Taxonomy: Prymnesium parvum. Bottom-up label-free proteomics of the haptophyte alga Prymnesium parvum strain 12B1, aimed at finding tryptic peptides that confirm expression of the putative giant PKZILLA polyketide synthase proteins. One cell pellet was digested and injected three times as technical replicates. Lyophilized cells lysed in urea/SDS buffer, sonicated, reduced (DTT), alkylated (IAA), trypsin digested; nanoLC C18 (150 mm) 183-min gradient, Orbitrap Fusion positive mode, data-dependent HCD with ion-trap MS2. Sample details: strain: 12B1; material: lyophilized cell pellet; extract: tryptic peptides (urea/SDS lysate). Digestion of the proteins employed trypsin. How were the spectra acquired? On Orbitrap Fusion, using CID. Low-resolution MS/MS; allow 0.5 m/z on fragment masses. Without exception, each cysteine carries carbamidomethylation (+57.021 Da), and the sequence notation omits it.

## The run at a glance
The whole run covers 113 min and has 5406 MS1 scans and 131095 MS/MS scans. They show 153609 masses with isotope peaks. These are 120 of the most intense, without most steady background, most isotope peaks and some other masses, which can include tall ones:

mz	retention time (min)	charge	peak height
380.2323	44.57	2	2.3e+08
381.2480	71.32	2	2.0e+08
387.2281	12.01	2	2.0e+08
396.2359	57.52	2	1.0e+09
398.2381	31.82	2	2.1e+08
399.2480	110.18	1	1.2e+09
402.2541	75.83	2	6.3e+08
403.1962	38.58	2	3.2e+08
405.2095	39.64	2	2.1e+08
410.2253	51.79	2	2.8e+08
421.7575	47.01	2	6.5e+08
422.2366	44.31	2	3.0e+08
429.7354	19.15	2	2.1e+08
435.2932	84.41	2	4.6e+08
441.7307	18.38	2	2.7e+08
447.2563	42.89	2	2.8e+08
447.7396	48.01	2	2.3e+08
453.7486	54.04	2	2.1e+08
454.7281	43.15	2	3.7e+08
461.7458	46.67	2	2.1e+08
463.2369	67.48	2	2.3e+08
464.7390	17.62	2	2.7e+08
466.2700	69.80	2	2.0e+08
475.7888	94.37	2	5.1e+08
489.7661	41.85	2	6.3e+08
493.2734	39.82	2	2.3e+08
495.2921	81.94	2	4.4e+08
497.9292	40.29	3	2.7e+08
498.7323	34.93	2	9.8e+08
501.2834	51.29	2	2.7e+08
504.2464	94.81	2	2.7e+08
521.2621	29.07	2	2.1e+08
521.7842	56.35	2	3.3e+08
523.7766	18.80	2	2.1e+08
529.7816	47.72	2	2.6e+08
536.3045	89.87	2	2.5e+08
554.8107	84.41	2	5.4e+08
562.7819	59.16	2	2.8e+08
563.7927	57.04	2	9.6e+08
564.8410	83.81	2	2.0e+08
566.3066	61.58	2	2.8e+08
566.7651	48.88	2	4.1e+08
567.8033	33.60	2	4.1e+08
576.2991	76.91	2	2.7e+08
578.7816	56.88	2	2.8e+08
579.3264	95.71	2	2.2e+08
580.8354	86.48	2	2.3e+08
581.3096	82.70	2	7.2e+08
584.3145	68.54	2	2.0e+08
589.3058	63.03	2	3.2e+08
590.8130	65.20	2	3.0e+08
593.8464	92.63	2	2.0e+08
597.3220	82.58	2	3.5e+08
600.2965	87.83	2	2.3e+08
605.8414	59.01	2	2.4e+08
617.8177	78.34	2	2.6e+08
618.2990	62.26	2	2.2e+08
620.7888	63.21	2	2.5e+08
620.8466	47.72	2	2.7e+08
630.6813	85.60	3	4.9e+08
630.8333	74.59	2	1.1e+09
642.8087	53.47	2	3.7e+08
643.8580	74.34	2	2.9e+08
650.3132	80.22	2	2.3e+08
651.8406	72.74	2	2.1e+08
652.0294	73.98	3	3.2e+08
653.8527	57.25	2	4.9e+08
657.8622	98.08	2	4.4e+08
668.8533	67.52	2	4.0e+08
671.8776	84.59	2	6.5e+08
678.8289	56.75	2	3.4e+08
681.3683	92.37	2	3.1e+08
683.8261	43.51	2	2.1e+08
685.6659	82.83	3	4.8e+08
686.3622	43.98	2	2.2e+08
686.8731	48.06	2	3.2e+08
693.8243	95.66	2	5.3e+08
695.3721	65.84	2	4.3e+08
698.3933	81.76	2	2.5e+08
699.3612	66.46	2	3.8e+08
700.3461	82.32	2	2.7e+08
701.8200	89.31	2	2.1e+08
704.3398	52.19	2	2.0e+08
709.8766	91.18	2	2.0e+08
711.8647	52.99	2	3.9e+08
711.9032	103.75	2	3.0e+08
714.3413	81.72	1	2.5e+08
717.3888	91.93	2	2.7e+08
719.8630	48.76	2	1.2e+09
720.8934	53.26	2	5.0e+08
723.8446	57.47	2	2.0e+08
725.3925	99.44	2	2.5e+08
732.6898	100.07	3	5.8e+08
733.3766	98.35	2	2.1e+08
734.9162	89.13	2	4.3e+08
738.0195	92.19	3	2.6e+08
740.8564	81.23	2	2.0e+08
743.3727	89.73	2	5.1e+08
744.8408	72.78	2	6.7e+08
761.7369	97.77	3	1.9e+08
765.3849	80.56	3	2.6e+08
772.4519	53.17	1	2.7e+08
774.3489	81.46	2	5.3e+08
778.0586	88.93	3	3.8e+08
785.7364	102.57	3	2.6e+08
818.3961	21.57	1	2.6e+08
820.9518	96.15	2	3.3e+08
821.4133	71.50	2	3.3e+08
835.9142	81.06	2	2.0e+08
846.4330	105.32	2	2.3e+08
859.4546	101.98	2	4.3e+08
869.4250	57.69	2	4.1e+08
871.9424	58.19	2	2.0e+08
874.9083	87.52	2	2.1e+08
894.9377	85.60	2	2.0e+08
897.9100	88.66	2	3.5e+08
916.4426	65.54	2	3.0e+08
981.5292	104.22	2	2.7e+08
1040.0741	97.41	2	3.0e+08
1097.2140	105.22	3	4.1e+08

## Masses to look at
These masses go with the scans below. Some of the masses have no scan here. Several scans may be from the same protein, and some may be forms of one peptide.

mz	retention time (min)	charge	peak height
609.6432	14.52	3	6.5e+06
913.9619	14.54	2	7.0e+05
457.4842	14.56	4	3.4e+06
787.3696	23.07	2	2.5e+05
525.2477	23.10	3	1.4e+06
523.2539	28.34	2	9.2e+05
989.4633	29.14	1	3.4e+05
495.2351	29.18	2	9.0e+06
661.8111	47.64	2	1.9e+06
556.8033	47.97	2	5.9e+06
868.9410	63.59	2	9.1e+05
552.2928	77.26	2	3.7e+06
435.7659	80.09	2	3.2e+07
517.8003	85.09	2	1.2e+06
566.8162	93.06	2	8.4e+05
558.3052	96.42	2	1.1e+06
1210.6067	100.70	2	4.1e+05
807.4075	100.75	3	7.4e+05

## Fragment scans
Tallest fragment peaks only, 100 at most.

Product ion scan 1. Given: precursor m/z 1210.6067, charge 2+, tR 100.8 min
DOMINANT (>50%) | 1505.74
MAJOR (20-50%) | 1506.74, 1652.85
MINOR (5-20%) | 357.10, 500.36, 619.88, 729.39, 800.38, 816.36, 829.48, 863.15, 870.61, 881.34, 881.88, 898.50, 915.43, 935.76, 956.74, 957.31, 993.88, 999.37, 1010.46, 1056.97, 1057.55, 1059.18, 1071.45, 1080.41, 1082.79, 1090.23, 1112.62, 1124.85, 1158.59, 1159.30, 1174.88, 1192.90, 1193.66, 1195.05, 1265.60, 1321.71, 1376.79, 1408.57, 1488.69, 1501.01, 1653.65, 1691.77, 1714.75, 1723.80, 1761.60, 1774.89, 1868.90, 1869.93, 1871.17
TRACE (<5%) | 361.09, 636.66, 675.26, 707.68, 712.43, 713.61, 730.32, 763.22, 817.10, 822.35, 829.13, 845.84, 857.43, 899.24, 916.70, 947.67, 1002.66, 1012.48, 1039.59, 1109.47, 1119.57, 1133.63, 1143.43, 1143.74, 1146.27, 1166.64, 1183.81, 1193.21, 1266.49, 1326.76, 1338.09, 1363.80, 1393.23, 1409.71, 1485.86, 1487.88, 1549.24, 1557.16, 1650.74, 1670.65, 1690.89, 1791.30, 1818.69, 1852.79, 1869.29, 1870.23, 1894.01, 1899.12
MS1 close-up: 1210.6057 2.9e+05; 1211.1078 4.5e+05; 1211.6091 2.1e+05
Possible peptides:
1. LALVDANAFPSQYNSVQQLGER (99%)
Identified fragments: y3 361.09 | y6-H2O 712.43 | y7 829.48 | b9-NH3 or y8-H2O 898.50 | b9 915.43 | y11 1321.71 | y13-NH3 1488.69 | y13 1505.74 | y13 M+1 1506.74 | y14 1652.85 | b16 1690.89 | y15 1723.80

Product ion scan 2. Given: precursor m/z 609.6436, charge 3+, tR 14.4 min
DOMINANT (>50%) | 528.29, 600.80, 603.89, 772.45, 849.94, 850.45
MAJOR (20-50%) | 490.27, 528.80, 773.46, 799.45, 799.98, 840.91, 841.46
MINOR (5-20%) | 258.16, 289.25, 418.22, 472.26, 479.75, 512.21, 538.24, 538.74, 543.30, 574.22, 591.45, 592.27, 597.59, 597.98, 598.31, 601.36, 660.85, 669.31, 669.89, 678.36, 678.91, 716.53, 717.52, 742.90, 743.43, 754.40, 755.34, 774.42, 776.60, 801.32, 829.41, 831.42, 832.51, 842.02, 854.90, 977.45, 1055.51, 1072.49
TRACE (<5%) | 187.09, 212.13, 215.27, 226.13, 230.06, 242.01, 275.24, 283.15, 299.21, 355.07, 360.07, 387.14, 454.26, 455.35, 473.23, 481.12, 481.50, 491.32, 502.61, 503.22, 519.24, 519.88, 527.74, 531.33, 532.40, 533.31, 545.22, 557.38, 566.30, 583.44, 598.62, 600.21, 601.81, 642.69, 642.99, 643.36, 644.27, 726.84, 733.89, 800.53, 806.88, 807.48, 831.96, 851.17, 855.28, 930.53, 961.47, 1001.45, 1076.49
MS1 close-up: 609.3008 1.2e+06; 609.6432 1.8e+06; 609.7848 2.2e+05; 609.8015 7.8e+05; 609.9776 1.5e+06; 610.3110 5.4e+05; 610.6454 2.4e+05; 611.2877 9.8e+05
Possible peptides:
1. KTLEAGGDGPKPADNTQK (99%)
Identified fragments: y2-NH3 258.16 | y2 275.24 | b4 or y4-H2O 472.26 | y4 490.27 | y4 M+1 491.32 | b5 543.30 | p-H2O+++ 603.89 | b14++ or y14-H2O++ 669.31 | y14++ 678.36 | y15++ 742.90 | b8-H2O 754.40 | b8-NH3 or y7-H2O 755.34 | b8 772.45 | y7 773.46 | y7 M+1 774.42 | y16++ 799.45 | b9 829.41 | b17++ or y17-H2O++ 840.91 | y17++ 849.94 | y10 1055.51

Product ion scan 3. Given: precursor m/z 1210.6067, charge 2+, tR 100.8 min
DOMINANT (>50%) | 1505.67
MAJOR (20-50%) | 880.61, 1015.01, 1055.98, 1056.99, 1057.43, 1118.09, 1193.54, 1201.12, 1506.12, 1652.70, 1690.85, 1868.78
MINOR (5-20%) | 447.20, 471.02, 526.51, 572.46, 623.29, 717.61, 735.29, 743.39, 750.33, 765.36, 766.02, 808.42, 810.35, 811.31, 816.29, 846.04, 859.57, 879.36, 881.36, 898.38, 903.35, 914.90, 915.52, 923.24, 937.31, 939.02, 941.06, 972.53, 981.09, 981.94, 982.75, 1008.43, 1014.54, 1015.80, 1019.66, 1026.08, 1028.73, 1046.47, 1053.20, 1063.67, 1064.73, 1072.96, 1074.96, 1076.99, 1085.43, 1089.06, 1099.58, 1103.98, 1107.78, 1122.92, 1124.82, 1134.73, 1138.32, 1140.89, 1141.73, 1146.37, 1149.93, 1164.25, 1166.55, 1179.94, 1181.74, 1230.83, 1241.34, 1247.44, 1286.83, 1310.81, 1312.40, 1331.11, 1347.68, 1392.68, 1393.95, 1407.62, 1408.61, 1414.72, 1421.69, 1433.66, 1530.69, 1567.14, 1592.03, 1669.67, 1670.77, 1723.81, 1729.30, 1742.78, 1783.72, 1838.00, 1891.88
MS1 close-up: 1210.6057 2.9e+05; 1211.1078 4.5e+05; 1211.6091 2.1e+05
The same precursor as scan 1 and at about the same time. The peaks in common include scan 1's b9, b16, y13, y14 and y15.
Possible peptides:
1. LALVDANAFPSQYNSVQQLGER (90%)
Identified fragments: b8-H2O 750.33 | b9-NH3 or y8-H2O 898.38 | b9 915.52 | b11 1099.58 | y10 1193.54 | y12 1408.61 | y13 1505.67 | y14 1652.70 | b16 1690.85 | y15 1723.81 | y16 1838.00 | y17-NH3 1891.88

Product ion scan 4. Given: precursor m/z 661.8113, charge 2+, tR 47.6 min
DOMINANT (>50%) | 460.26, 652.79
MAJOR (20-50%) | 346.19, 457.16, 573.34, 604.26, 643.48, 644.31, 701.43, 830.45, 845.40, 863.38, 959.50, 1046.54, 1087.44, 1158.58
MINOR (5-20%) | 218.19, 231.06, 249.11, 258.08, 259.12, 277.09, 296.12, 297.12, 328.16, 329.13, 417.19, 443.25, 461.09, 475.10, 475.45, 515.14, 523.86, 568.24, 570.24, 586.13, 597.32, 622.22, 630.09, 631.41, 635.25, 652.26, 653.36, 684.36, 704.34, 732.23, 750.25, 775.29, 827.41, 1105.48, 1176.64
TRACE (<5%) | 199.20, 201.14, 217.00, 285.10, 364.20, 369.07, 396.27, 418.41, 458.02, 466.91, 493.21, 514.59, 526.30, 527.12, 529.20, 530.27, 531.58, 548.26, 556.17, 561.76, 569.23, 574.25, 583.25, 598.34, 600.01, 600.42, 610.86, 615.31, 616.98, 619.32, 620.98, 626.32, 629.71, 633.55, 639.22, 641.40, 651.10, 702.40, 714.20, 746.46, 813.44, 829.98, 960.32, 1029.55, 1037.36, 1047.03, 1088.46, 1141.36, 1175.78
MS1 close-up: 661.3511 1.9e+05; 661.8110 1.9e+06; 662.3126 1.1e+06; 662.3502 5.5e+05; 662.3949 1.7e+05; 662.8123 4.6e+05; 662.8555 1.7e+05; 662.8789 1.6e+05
Possible peptides:
1. EFSEEQLNQAK (99%)
Identified fragments: y2-NH3 201.14 | y2 218.19 | a2 249.11 | b2-H2O 259.12 | b2 277.09 | y3-H2O 328.16 | y3 346.19 | b3 364.20 | y4-NH3 443.25 | y4 460.26 | y4 M+1 461.09 | b4-H2O 475.10 | b4 493.21 | y9++ 523.86 | y5 573.34 | y5 M+1 574.25 | y10++ 597.32 | b5-H2O 604.26 | b5 622.22 | p-H2O++ 652.79 | y6-NH3 684.36 | y6 701.43 | y6 M+1 702.40 | b6-H2O 732.23 | b6 750.25 | y7-NH3 813.44 | y7 830.45 | b7-H2O 845.40 | b7 863.38 | y8 959.50 | y9 1046.54 | b9-H2O 1087.44 | b9 1105.48 | b10-H2O 1158.58 | b10 or y10-NH3 1176.64

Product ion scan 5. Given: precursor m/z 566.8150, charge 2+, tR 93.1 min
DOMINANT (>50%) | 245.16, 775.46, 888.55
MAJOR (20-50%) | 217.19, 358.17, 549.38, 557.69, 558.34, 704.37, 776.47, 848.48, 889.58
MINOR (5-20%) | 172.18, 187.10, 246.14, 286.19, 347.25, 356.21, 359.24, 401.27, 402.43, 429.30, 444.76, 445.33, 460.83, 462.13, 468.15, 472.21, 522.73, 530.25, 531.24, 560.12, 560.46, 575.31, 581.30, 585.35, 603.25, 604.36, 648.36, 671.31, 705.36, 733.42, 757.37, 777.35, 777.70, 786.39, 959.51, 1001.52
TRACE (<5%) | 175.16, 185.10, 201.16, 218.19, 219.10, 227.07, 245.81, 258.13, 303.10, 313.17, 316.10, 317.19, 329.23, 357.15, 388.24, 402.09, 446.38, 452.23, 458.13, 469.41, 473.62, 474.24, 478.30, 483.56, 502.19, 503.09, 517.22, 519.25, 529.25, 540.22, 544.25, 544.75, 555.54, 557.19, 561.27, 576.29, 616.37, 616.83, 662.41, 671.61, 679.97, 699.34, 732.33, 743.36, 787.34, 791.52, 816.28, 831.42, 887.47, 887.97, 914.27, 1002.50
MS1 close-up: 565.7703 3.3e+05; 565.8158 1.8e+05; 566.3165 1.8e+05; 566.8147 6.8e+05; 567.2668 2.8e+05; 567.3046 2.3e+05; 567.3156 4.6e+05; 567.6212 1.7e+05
Possible peptides:
1. MLLAEIDSLK (99%)
Identified fragments: a2 217.19 | b2-H2O 227.07 | b2 245.16 | y3-H2O 329.23 | y3 347.25 | b3 358.17 | b3 M+1 359.24 | a4 401.27 | b4 429.30 | y8++ 444.76 | p-H2O++ 557.69 | y5 575.31 | y5 M+1 576.29 | b6 671.31 | y6 704.37 | y6 M+1 705.36 | y7-H2O 757.37 | y7 775.46 | y7 M+1 776.47 | b7 786.39 | b7 M+1 787.34 | y8 888.55 | y8 M+1 889.58 | y9 1001.52 | y9 M+1 1002.50

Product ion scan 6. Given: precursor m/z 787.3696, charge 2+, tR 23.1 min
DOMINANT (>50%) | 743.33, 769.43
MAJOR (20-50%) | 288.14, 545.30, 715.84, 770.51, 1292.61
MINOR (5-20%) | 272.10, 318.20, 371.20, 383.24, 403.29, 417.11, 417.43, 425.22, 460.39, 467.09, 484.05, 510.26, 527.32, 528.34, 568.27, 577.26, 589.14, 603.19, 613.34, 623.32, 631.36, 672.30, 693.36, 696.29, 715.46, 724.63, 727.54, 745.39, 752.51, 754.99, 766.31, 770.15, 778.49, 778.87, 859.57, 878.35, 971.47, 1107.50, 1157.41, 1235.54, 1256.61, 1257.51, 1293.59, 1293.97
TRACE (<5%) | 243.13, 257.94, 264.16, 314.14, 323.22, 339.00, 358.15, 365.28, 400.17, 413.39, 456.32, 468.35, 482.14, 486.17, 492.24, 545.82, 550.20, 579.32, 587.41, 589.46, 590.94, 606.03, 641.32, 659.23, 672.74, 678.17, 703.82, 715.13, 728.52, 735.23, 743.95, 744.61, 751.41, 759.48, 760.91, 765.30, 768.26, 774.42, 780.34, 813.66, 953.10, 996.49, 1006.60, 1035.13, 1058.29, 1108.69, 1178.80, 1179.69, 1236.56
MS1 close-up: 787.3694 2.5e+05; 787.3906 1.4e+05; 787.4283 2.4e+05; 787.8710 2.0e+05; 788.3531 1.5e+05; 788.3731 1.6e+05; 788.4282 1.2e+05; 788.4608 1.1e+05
Possible peptides:
1. GSHGGATQSGMSVVGNK (99%)
Identified fragments: y2-H2O 243.13 | b3-H2O 264.16 | y3 318.20 | b4 339.00 | y4-NH3 400.17 | y4 417.43 | b6 467.09 | y11-H2O++ 545.30 | b7-H2O 550.20 | b7 568.27 | y6 603.19 | b8 696.29 | y15++ 715.84 | b9-H2O 765.30 | b9-NH3 766.31 | y9 878.35 | b11 971.47 | y10 1006.60 | b12 1058.29 | y11 1107.50 | y11 M+1 1108.69 | b13 1157.41 | y13 1235.54 | y13 M+1 1236.56 | b14 1256.61 | b14 M+1 1257.51 | y14 1292.61 | y14 M+1 1293.59

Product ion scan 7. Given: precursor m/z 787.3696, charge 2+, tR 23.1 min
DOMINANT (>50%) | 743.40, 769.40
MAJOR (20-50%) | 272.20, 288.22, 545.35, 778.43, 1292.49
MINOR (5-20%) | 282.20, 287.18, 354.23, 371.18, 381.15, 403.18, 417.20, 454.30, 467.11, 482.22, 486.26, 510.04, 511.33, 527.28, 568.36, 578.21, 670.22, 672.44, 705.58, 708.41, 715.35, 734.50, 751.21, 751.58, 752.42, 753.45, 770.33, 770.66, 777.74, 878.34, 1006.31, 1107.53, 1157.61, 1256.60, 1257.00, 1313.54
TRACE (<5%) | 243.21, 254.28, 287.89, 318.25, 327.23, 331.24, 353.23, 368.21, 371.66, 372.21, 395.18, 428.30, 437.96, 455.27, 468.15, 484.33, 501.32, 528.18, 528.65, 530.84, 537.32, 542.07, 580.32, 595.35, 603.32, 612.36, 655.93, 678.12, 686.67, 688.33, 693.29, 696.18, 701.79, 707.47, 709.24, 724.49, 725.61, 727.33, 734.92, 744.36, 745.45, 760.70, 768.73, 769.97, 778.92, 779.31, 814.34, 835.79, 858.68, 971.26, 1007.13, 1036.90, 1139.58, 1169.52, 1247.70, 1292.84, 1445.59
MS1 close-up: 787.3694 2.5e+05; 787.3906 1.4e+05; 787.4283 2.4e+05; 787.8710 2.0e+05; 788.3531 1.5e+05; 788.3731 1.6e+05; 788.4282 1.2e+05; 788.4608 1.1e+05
The same precursor as scan 6 and at about the same time. Shared peaks include scan 6's b14, y3, y4, y6, y9, y11, y14 and y15++.
Possible peptides:
1. GSHGGATQSGMSVVGNK (99%)
Identified fragments: y2-H2O 243.21 | b3 282.20 | y3 318.25 | a5 368.21 | y4 417.20 | b6 467.11 | b6 M+1 468.15 | y11-H2O++ 545.35 | b7 568.36 | y6 603.32 | b8 696.18 | y15++ 715.35 | y7 734.50 | p-H2O++ 778.43 | y9 878.34 | b11 971.26 | y11 1107.53 | b13-H2O 1139.58 | b13 1157.61 | b14 1256.60 | y14 1292.49 | b15 1313.54

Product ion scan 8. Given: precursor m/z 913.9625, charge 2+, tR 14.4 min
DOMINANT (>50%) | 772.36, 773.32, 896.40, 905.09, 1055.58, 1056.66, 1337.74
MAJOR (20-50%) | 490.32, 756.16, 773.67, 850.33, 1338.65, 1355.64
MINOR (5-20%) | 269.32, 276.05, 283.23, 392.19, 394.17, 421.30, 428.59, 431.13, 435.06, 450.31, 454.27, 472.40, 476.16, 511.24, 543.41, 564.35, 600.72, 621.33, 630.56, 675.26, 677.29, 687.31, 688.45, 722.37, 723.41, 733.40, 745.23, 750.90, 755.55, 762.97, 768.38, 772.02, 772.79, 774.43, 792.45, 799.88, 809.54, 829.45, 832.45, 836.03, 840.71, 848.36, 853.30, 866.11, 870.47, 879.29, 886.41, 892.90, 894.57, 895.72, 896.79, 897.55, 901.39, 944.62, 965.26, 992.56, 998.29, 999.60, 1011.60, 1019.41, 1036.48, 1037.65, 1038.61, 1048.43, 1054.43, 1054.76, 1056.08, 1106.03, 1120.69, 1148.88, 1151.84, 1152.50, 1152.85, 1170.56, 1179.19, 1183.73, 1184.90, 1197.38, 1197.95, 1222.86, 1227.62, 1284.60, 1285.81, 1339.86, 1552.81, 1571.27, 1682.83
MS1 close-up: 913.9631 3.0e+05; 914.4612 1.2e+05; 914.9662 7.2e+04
The same neutral mass as scan 2, in a different charge state and at about the same time. Recurring here: scan 2's b5, b8, b9, y4, y10, y16++ and y17++.
Possible peptides:
1. KTLEAGGDGPKPADNTQK (99%)
Identified fragments: b4-H2O 454.27 | b4 472.40 | y4 490.32 | b5 543.41 | b8 772.36 | y16++ 799.88 | b9 829.45 | y17++ 850.33 | y8 901.39 | p-H2O++ 905.09 | b11-H2O 1036.48 | y10-NH3 1038.61 | y10 1055.58 | y11 1170.56 | y12 1227.62 | y13 1284.60 | b14 1337.74 | b14 M+1 1338.65 | y14 1355.64 | b16 1552.81

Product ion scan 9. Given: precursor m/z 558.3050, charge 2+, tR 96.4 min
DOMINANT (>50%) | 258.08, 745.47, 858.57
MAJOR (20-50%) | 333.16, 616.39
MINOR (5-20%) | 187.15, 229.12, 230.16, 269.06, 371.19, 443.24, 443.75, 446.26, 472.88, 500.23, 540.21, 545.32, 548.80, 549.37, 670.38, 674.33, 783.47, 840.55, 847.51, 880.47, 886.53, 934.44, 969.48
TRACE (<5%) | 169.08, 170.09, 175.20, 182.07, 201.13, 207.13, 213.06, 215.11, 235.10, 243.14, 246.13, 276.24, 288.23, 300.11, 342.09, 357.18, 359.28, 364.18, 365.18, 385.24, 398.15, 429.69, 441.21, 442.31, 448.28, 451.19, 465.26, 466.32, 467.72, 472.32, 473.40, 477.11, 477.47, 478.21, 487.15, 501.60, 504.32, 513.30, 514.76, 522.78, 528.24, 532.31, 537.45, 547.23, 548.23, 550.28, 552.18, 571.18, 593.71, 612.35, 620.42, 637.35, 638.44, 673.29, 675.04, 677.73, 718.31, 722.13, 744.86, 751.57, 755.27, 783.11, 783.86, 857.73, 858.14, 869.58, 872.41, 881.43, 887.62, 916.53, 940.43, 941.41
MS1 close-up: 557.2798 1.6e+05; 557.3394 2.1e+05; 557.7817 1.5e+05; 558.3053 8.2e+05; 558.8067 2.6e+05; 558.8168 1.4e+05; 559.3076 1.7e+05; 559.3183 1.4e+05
Possible peptides:
1. AWIEAVLGEK (99%)
Identified fragments: a2 230.16 | b2 258.08 | y3 333.16 | b3 371.19 | y4 446.26 | a4 472.32 | b4 500.23 | y5 545.32 | p-H2O++ 549.37 | y6 616.39 | b6 670.38 | y7 745.47 | b7 783.47 | y8 858.57 | b9 969.48

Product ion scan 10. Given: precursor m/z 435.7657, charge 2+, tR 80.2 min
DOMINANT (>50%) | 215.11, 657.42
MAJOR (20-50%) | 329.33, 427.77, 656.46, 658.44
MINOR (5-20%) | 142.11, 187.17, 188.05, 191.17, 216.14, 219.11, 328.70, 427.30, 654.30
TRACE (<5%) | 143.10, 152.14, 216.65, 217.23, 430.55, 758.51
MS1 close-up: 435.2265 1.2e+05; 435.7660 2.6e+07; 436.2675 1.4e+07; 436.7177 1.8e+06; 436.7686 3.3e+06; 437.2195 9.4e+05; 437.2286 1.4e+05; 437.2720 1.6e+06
Possible peptides: not identified

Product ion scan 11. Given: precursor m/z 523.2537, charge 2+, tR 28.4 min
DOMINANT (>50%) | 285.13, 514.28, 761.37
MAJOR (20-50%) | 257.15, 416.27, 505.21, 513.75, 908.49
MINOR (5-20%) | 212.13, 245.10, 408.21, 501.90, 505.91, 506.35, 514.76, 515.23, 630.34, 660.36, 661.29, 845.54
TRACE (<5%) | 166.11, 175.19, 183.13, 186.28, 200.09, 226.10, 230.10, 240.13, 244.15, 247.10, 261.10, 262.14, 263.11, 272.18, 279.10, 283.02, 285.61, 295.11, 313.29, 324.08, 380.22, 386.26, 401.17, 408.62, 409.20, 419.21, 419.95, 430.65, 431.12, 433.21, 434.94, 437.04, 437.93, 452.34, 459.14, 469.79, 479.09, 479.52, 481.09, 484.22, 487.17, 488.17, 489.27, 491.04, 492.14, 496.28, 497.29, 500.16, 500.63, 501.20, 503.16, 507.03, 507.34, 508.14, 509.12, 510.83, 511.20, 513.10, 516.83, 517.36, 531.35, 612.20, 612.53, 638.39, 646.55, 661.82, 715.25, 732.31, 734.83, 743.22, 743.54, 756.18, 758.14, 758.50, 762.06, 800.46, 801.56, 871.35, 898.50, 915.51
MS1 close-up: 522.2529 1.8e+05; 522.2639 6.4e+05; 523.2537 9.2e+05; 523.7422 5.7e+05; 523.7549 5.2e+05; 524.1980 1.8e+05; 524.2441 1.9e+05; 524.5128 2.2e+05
Possible peptides:
1. HFTEDQLR (99%)
Identified fragments: y1 175.19 | a2 257.15 | b2 285.13 | b3 386.26 | y3 416.27 | b4-H2O 497.29 | p-H2O++ 514.28 | y4 531.35 | b5 630.34 | y5 660.36 | y6 761.37 | b7 871.35 | y7 908.49

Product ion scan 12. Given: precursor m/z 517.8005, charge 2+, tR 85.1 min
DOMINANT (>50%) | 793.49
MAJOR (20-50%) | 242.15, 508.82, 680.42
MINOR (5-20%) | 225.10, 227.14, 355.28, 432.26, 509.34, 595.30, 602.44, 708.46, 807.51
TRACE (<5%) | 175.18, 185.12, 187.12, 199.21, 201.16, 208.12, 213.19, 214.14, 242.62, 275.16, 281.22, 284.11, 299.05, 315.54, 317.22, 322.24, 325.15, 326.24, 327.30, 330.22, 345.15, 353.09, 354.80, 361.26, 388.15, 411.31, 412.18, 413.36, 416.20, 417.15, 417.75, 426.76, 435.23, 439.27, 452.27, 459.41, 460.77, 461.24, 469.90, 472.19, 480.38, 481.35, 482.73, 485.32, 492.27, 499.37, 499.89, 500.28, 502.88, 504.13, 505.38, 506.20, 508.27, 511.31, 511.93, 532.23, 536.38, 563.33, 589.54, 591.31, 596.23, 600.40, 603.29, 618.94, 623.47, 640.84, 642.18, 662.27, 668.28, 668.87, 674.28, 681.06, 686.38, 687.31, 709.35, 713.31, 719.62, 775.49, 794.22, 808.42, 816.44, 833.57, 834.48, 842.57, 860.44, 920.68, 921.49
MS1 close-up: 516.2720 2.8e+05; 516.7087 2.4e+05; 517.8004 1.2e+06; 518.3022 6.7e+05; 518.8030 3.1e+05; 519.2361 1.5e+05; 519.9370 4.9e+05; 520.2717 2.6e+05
Possible peptides:
1. LQLGSTLFR (98%)
Identified fragments: y1 175.18 | b2-NH3 225.10 | b2 242.15 | y2 322.24 | b3 355.28 | y3 435.23 | b5 499.37 | p-H2O++ 508.82 | y4 536.38 | y5 623.47 | y6 680.42 | y7 793.49 | b8 860.44 | y8 921.49

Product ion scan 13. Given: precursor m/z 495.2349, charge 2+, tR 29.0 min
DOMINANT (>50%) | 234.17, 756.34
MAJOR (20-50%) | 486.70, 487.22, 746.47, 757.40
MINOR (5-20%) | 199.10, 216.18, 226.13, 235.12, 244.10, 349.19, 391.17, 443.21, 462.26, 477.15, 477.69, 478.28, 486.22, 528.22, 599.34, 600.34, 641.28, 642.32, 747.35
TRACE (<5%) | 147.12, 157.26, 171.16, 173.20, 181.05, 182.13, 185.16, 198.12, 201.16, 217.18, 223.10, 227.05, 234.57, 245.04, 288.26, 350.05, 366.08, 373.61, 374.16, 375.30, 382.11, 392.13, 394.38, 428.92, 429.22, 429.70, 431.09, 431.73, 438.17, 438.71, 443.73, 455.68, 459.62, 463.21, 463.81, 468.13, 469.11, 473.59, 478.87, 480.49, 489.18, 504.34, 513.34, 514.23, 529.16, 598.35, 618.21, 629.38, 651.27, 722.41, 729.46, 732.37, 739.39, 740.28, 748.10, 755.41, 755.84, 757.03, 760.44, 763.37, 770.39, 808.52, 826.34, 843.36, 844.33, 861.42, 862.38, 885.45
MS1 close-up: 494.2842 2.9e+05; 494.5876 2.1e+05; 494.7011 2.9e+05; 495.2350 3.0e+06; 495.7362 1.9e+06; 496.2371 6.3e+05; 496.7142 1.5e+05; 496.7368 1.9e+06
Possible peptides:
1. NEFHLDSK (99%)
Identified fragments: a2 or y2-H2O 216.18 | b2-H2O 226.13 | y2 234.17 | b2 244.10 | y3 349.19 | y3 M+1 350.05 | b3 391.17 | b3 M+1 392.13 | y4 462.26 | y4 M+1 463.21 | p-H2O++ 486.70 | p-NH3++ 487.22 | b4 528.22 | b4 M+1 529.16 | y5 599.34 | y5 M+1 600.34 | b5 641.28 | b6-NH3 739.39 | b6-NH3 M+1 740.28 | y6 746.47 | y6 M+1 747.35 | b6 756.34 | b7 843.36 | b7 M+1 844.33

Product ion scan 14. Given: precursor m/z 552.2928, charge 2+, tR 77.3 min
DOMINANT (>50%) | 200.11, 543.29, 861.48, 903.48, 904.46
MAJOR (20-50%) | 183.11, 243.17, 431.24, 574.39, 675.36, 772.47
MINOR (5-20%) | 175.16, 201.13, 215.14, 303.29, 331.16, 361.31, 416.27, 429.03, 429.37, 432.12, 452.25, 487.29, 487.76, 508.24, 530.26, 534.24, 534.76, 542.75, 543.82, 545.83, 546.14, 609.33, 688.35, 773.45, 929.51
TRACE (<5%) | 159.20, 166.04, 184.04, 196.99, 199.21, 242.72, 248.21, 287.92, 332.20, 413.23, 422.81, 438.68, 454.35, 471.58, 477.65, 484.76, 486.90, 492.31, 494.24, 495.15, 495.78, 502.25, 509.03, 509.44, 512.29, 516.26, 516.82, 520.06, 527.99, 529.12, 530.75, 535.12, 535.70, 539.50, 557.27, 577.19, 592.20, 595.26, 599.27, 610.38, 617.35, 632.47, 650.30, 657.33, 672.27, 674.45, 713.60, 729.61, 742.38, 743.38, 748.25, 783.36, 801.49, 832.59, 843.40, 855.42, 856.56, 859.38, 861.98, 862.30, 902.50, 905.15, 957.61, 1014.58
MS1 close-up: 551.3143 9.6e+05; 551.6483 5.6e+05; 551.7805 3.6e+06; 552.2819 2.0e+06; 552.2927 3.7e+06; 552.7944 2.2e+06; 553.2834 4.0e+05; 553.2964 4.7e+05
Possible peptides:
1. LEWTSALQR (99%)
Identified fragments: imm(W) 159.20 | y1 175.16 | a2 215.14 | b2 243.17 | y2 303.29 | y3 416.27 | b3 429.37 | y7++ 431.24 | y4 487.29 | y8++ 495.78 | a4 502.25 | b4-H2O 512.29 | b4 530.26 | p-H2O++ 543.29 | y5 574.39 | b5-H2O 599.27 | b5 617.35 | y6 675.36 | b6 688.35 | b7-H2O 783.36 | b7 801.49 | y7-H2O 843.40 | y7 861.48 | b8 929.51

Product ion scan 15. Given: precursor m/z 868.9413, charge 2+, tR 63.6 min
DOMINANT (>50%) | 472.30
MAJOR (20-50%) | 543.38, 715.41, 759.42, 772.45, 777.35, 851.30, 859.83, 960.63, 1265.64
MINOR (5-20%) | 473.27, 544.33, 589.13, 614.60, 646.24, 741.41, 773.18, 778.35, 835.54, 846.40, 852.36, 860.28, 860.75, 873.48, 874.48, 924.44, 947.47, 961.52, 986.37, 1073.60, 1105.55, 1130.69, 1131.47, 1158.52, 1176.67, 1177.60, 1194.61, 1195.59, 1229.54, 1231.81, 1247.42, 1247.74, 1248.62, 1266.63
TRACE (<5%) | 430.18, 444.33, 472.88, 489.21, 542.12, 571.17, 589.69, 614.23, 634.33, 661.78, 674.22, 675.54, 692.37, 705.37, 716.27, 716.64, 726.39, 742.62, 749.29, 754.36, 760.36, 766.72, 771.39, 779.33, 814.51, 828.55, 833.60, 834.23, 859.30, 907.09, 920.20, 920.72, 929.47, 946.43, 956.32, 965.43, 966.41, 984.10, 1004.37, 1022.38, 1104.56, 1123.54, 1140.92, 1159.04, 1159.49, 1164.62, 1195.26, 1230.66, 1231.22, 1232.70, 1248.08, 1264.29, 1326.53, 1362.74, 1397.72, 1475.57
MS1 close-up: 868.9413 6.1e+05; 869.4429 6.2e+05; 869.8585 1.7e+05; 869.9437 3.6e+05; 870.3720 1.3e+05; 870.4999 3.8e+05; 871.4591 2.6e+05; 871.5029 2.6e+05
Possible peptides:
1. TTATMTGISTGTAAPISR (99%)
Identified fragments: y4 472.30 | y5 543.38 | y5 M+1 544.33 | y6 614.60 | b7-H2O 646.24 | y7 715.41 | y7 M+1 716.27 | b8-H2O 759.42 | b8-H2O M+1 760.36 | y8 772.45 | b8 777.35 | b8 M+1 778.35 | b9-H2O 846.40 | p-H2O++ 859.83 | y9 873.48 | b10-H2O 947.47 | y10 960.63 | y10 M+1 961.52 | b10 965.43 | y11 1073.60 | b12-H2O 1105.55 | b12 1123.54 | y12 1130.69 | b13-H2O 1176.67 | b13-H2O M+1 1177.60 | b13 1194.61 | y13 1231.81 | y13 M+1 1232.70 | b14-H2O 1247.74 | b14 1265.64 | b14 M+1 1266.63

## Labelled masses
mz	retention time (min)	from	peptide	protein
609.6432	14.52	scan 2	KTLEAGGDGPKPADNTQK	Uncharacterized protein (A0AB34JA13)
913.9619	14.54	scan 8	KTLEAGGDGPKPADNTQK	Uncharacterized protein (A0AB34JA13)
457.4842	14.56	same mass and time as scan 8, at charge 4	KTLEAGGDGPKPADNTQK	Uncharacterized protein (A0AB34JA13)
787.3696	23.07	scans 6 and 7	GSHGGATQSGMSVVGNK	Calponin-homology (CH) domain-containing protein (A0AB34J467)
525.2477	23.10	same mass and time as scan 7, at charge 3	GSHGGATQSGMSVVGNK	Calponin-homology (CH) domain-containing protein (A0AB34J467)
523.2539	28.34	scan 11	HFTEDQLR	Calponin-homology (CH) domain-containing protein (A0AB34J467)
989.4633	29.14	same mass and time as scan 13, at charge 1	NEFHLDSK	Uncharacterized protein (A0AB34JA13)
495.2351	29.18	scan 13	NEFHLDSK	Uncharacterized protein (A0AB34JA13)
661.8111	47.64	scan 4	EFSEEQLNQAK	Calponin-homology (CH) domain-containing protein (A0AB34J467)
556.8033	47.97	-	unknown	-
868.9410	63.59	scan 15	TTATMTGISTGTAAPISR	Cilia- and flagella-associated protein 206 (A0AB34KDG3)
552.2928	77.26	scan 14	LEWTSALQR	PH domain-containing protein (A0AB34II38)
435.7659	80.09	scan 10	unknown	-
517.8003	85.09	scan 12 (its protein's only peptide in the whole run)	LQLGSTLFR	Protein O-GlcNAc transferase (A0AB34JFN6) (rests on one peptide)
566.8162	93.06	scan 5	MLLAEIDSLK	Cilia- and flagella-associated protein 206 (A0AB34KDG3)
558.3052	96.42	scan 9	AWIEAVLGEK	Calponin-homology (CH) domain-containing protein (A0AB34J467)
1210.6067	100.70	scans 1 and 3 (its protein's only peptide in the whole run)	LALVDANAFPSQYNSVQQLGER	CobW C-terminal domain-containing protein (A0AB34JMG4) (rests on one peptide)
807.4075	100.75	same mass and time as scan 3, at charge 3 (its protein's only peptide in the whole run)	LALVDANAFPSQYNSVQQLGER	CobW C-terminal domain-containing protein (A0AB34JMG4) (rests on one peptide)

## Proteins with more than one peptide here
- Scans 2, 8 and 13: 2 peptides of Uncharacterized protein (AB1Y20_002008, A0AB34JA13). These scans cover residues 52-59 and 197-214 of its 230 residues.
- Scans 4, 6, 7, 9 and 11: 4 peptides of Calponin-homology (CH) domain-containing protein (AB1Y20_005402, A0AB34J467). These scans cover residues 7-16, 125-135, 384-391 and 403-419 of its 463 residues.
- Scans 5 and 15: 2 peptides of Cilia- and flagella-associated protein 206 (AB1Y20_001797, A0AB34KDG3). These scans cover residues 289-298 and 594-611 of its 642 residues.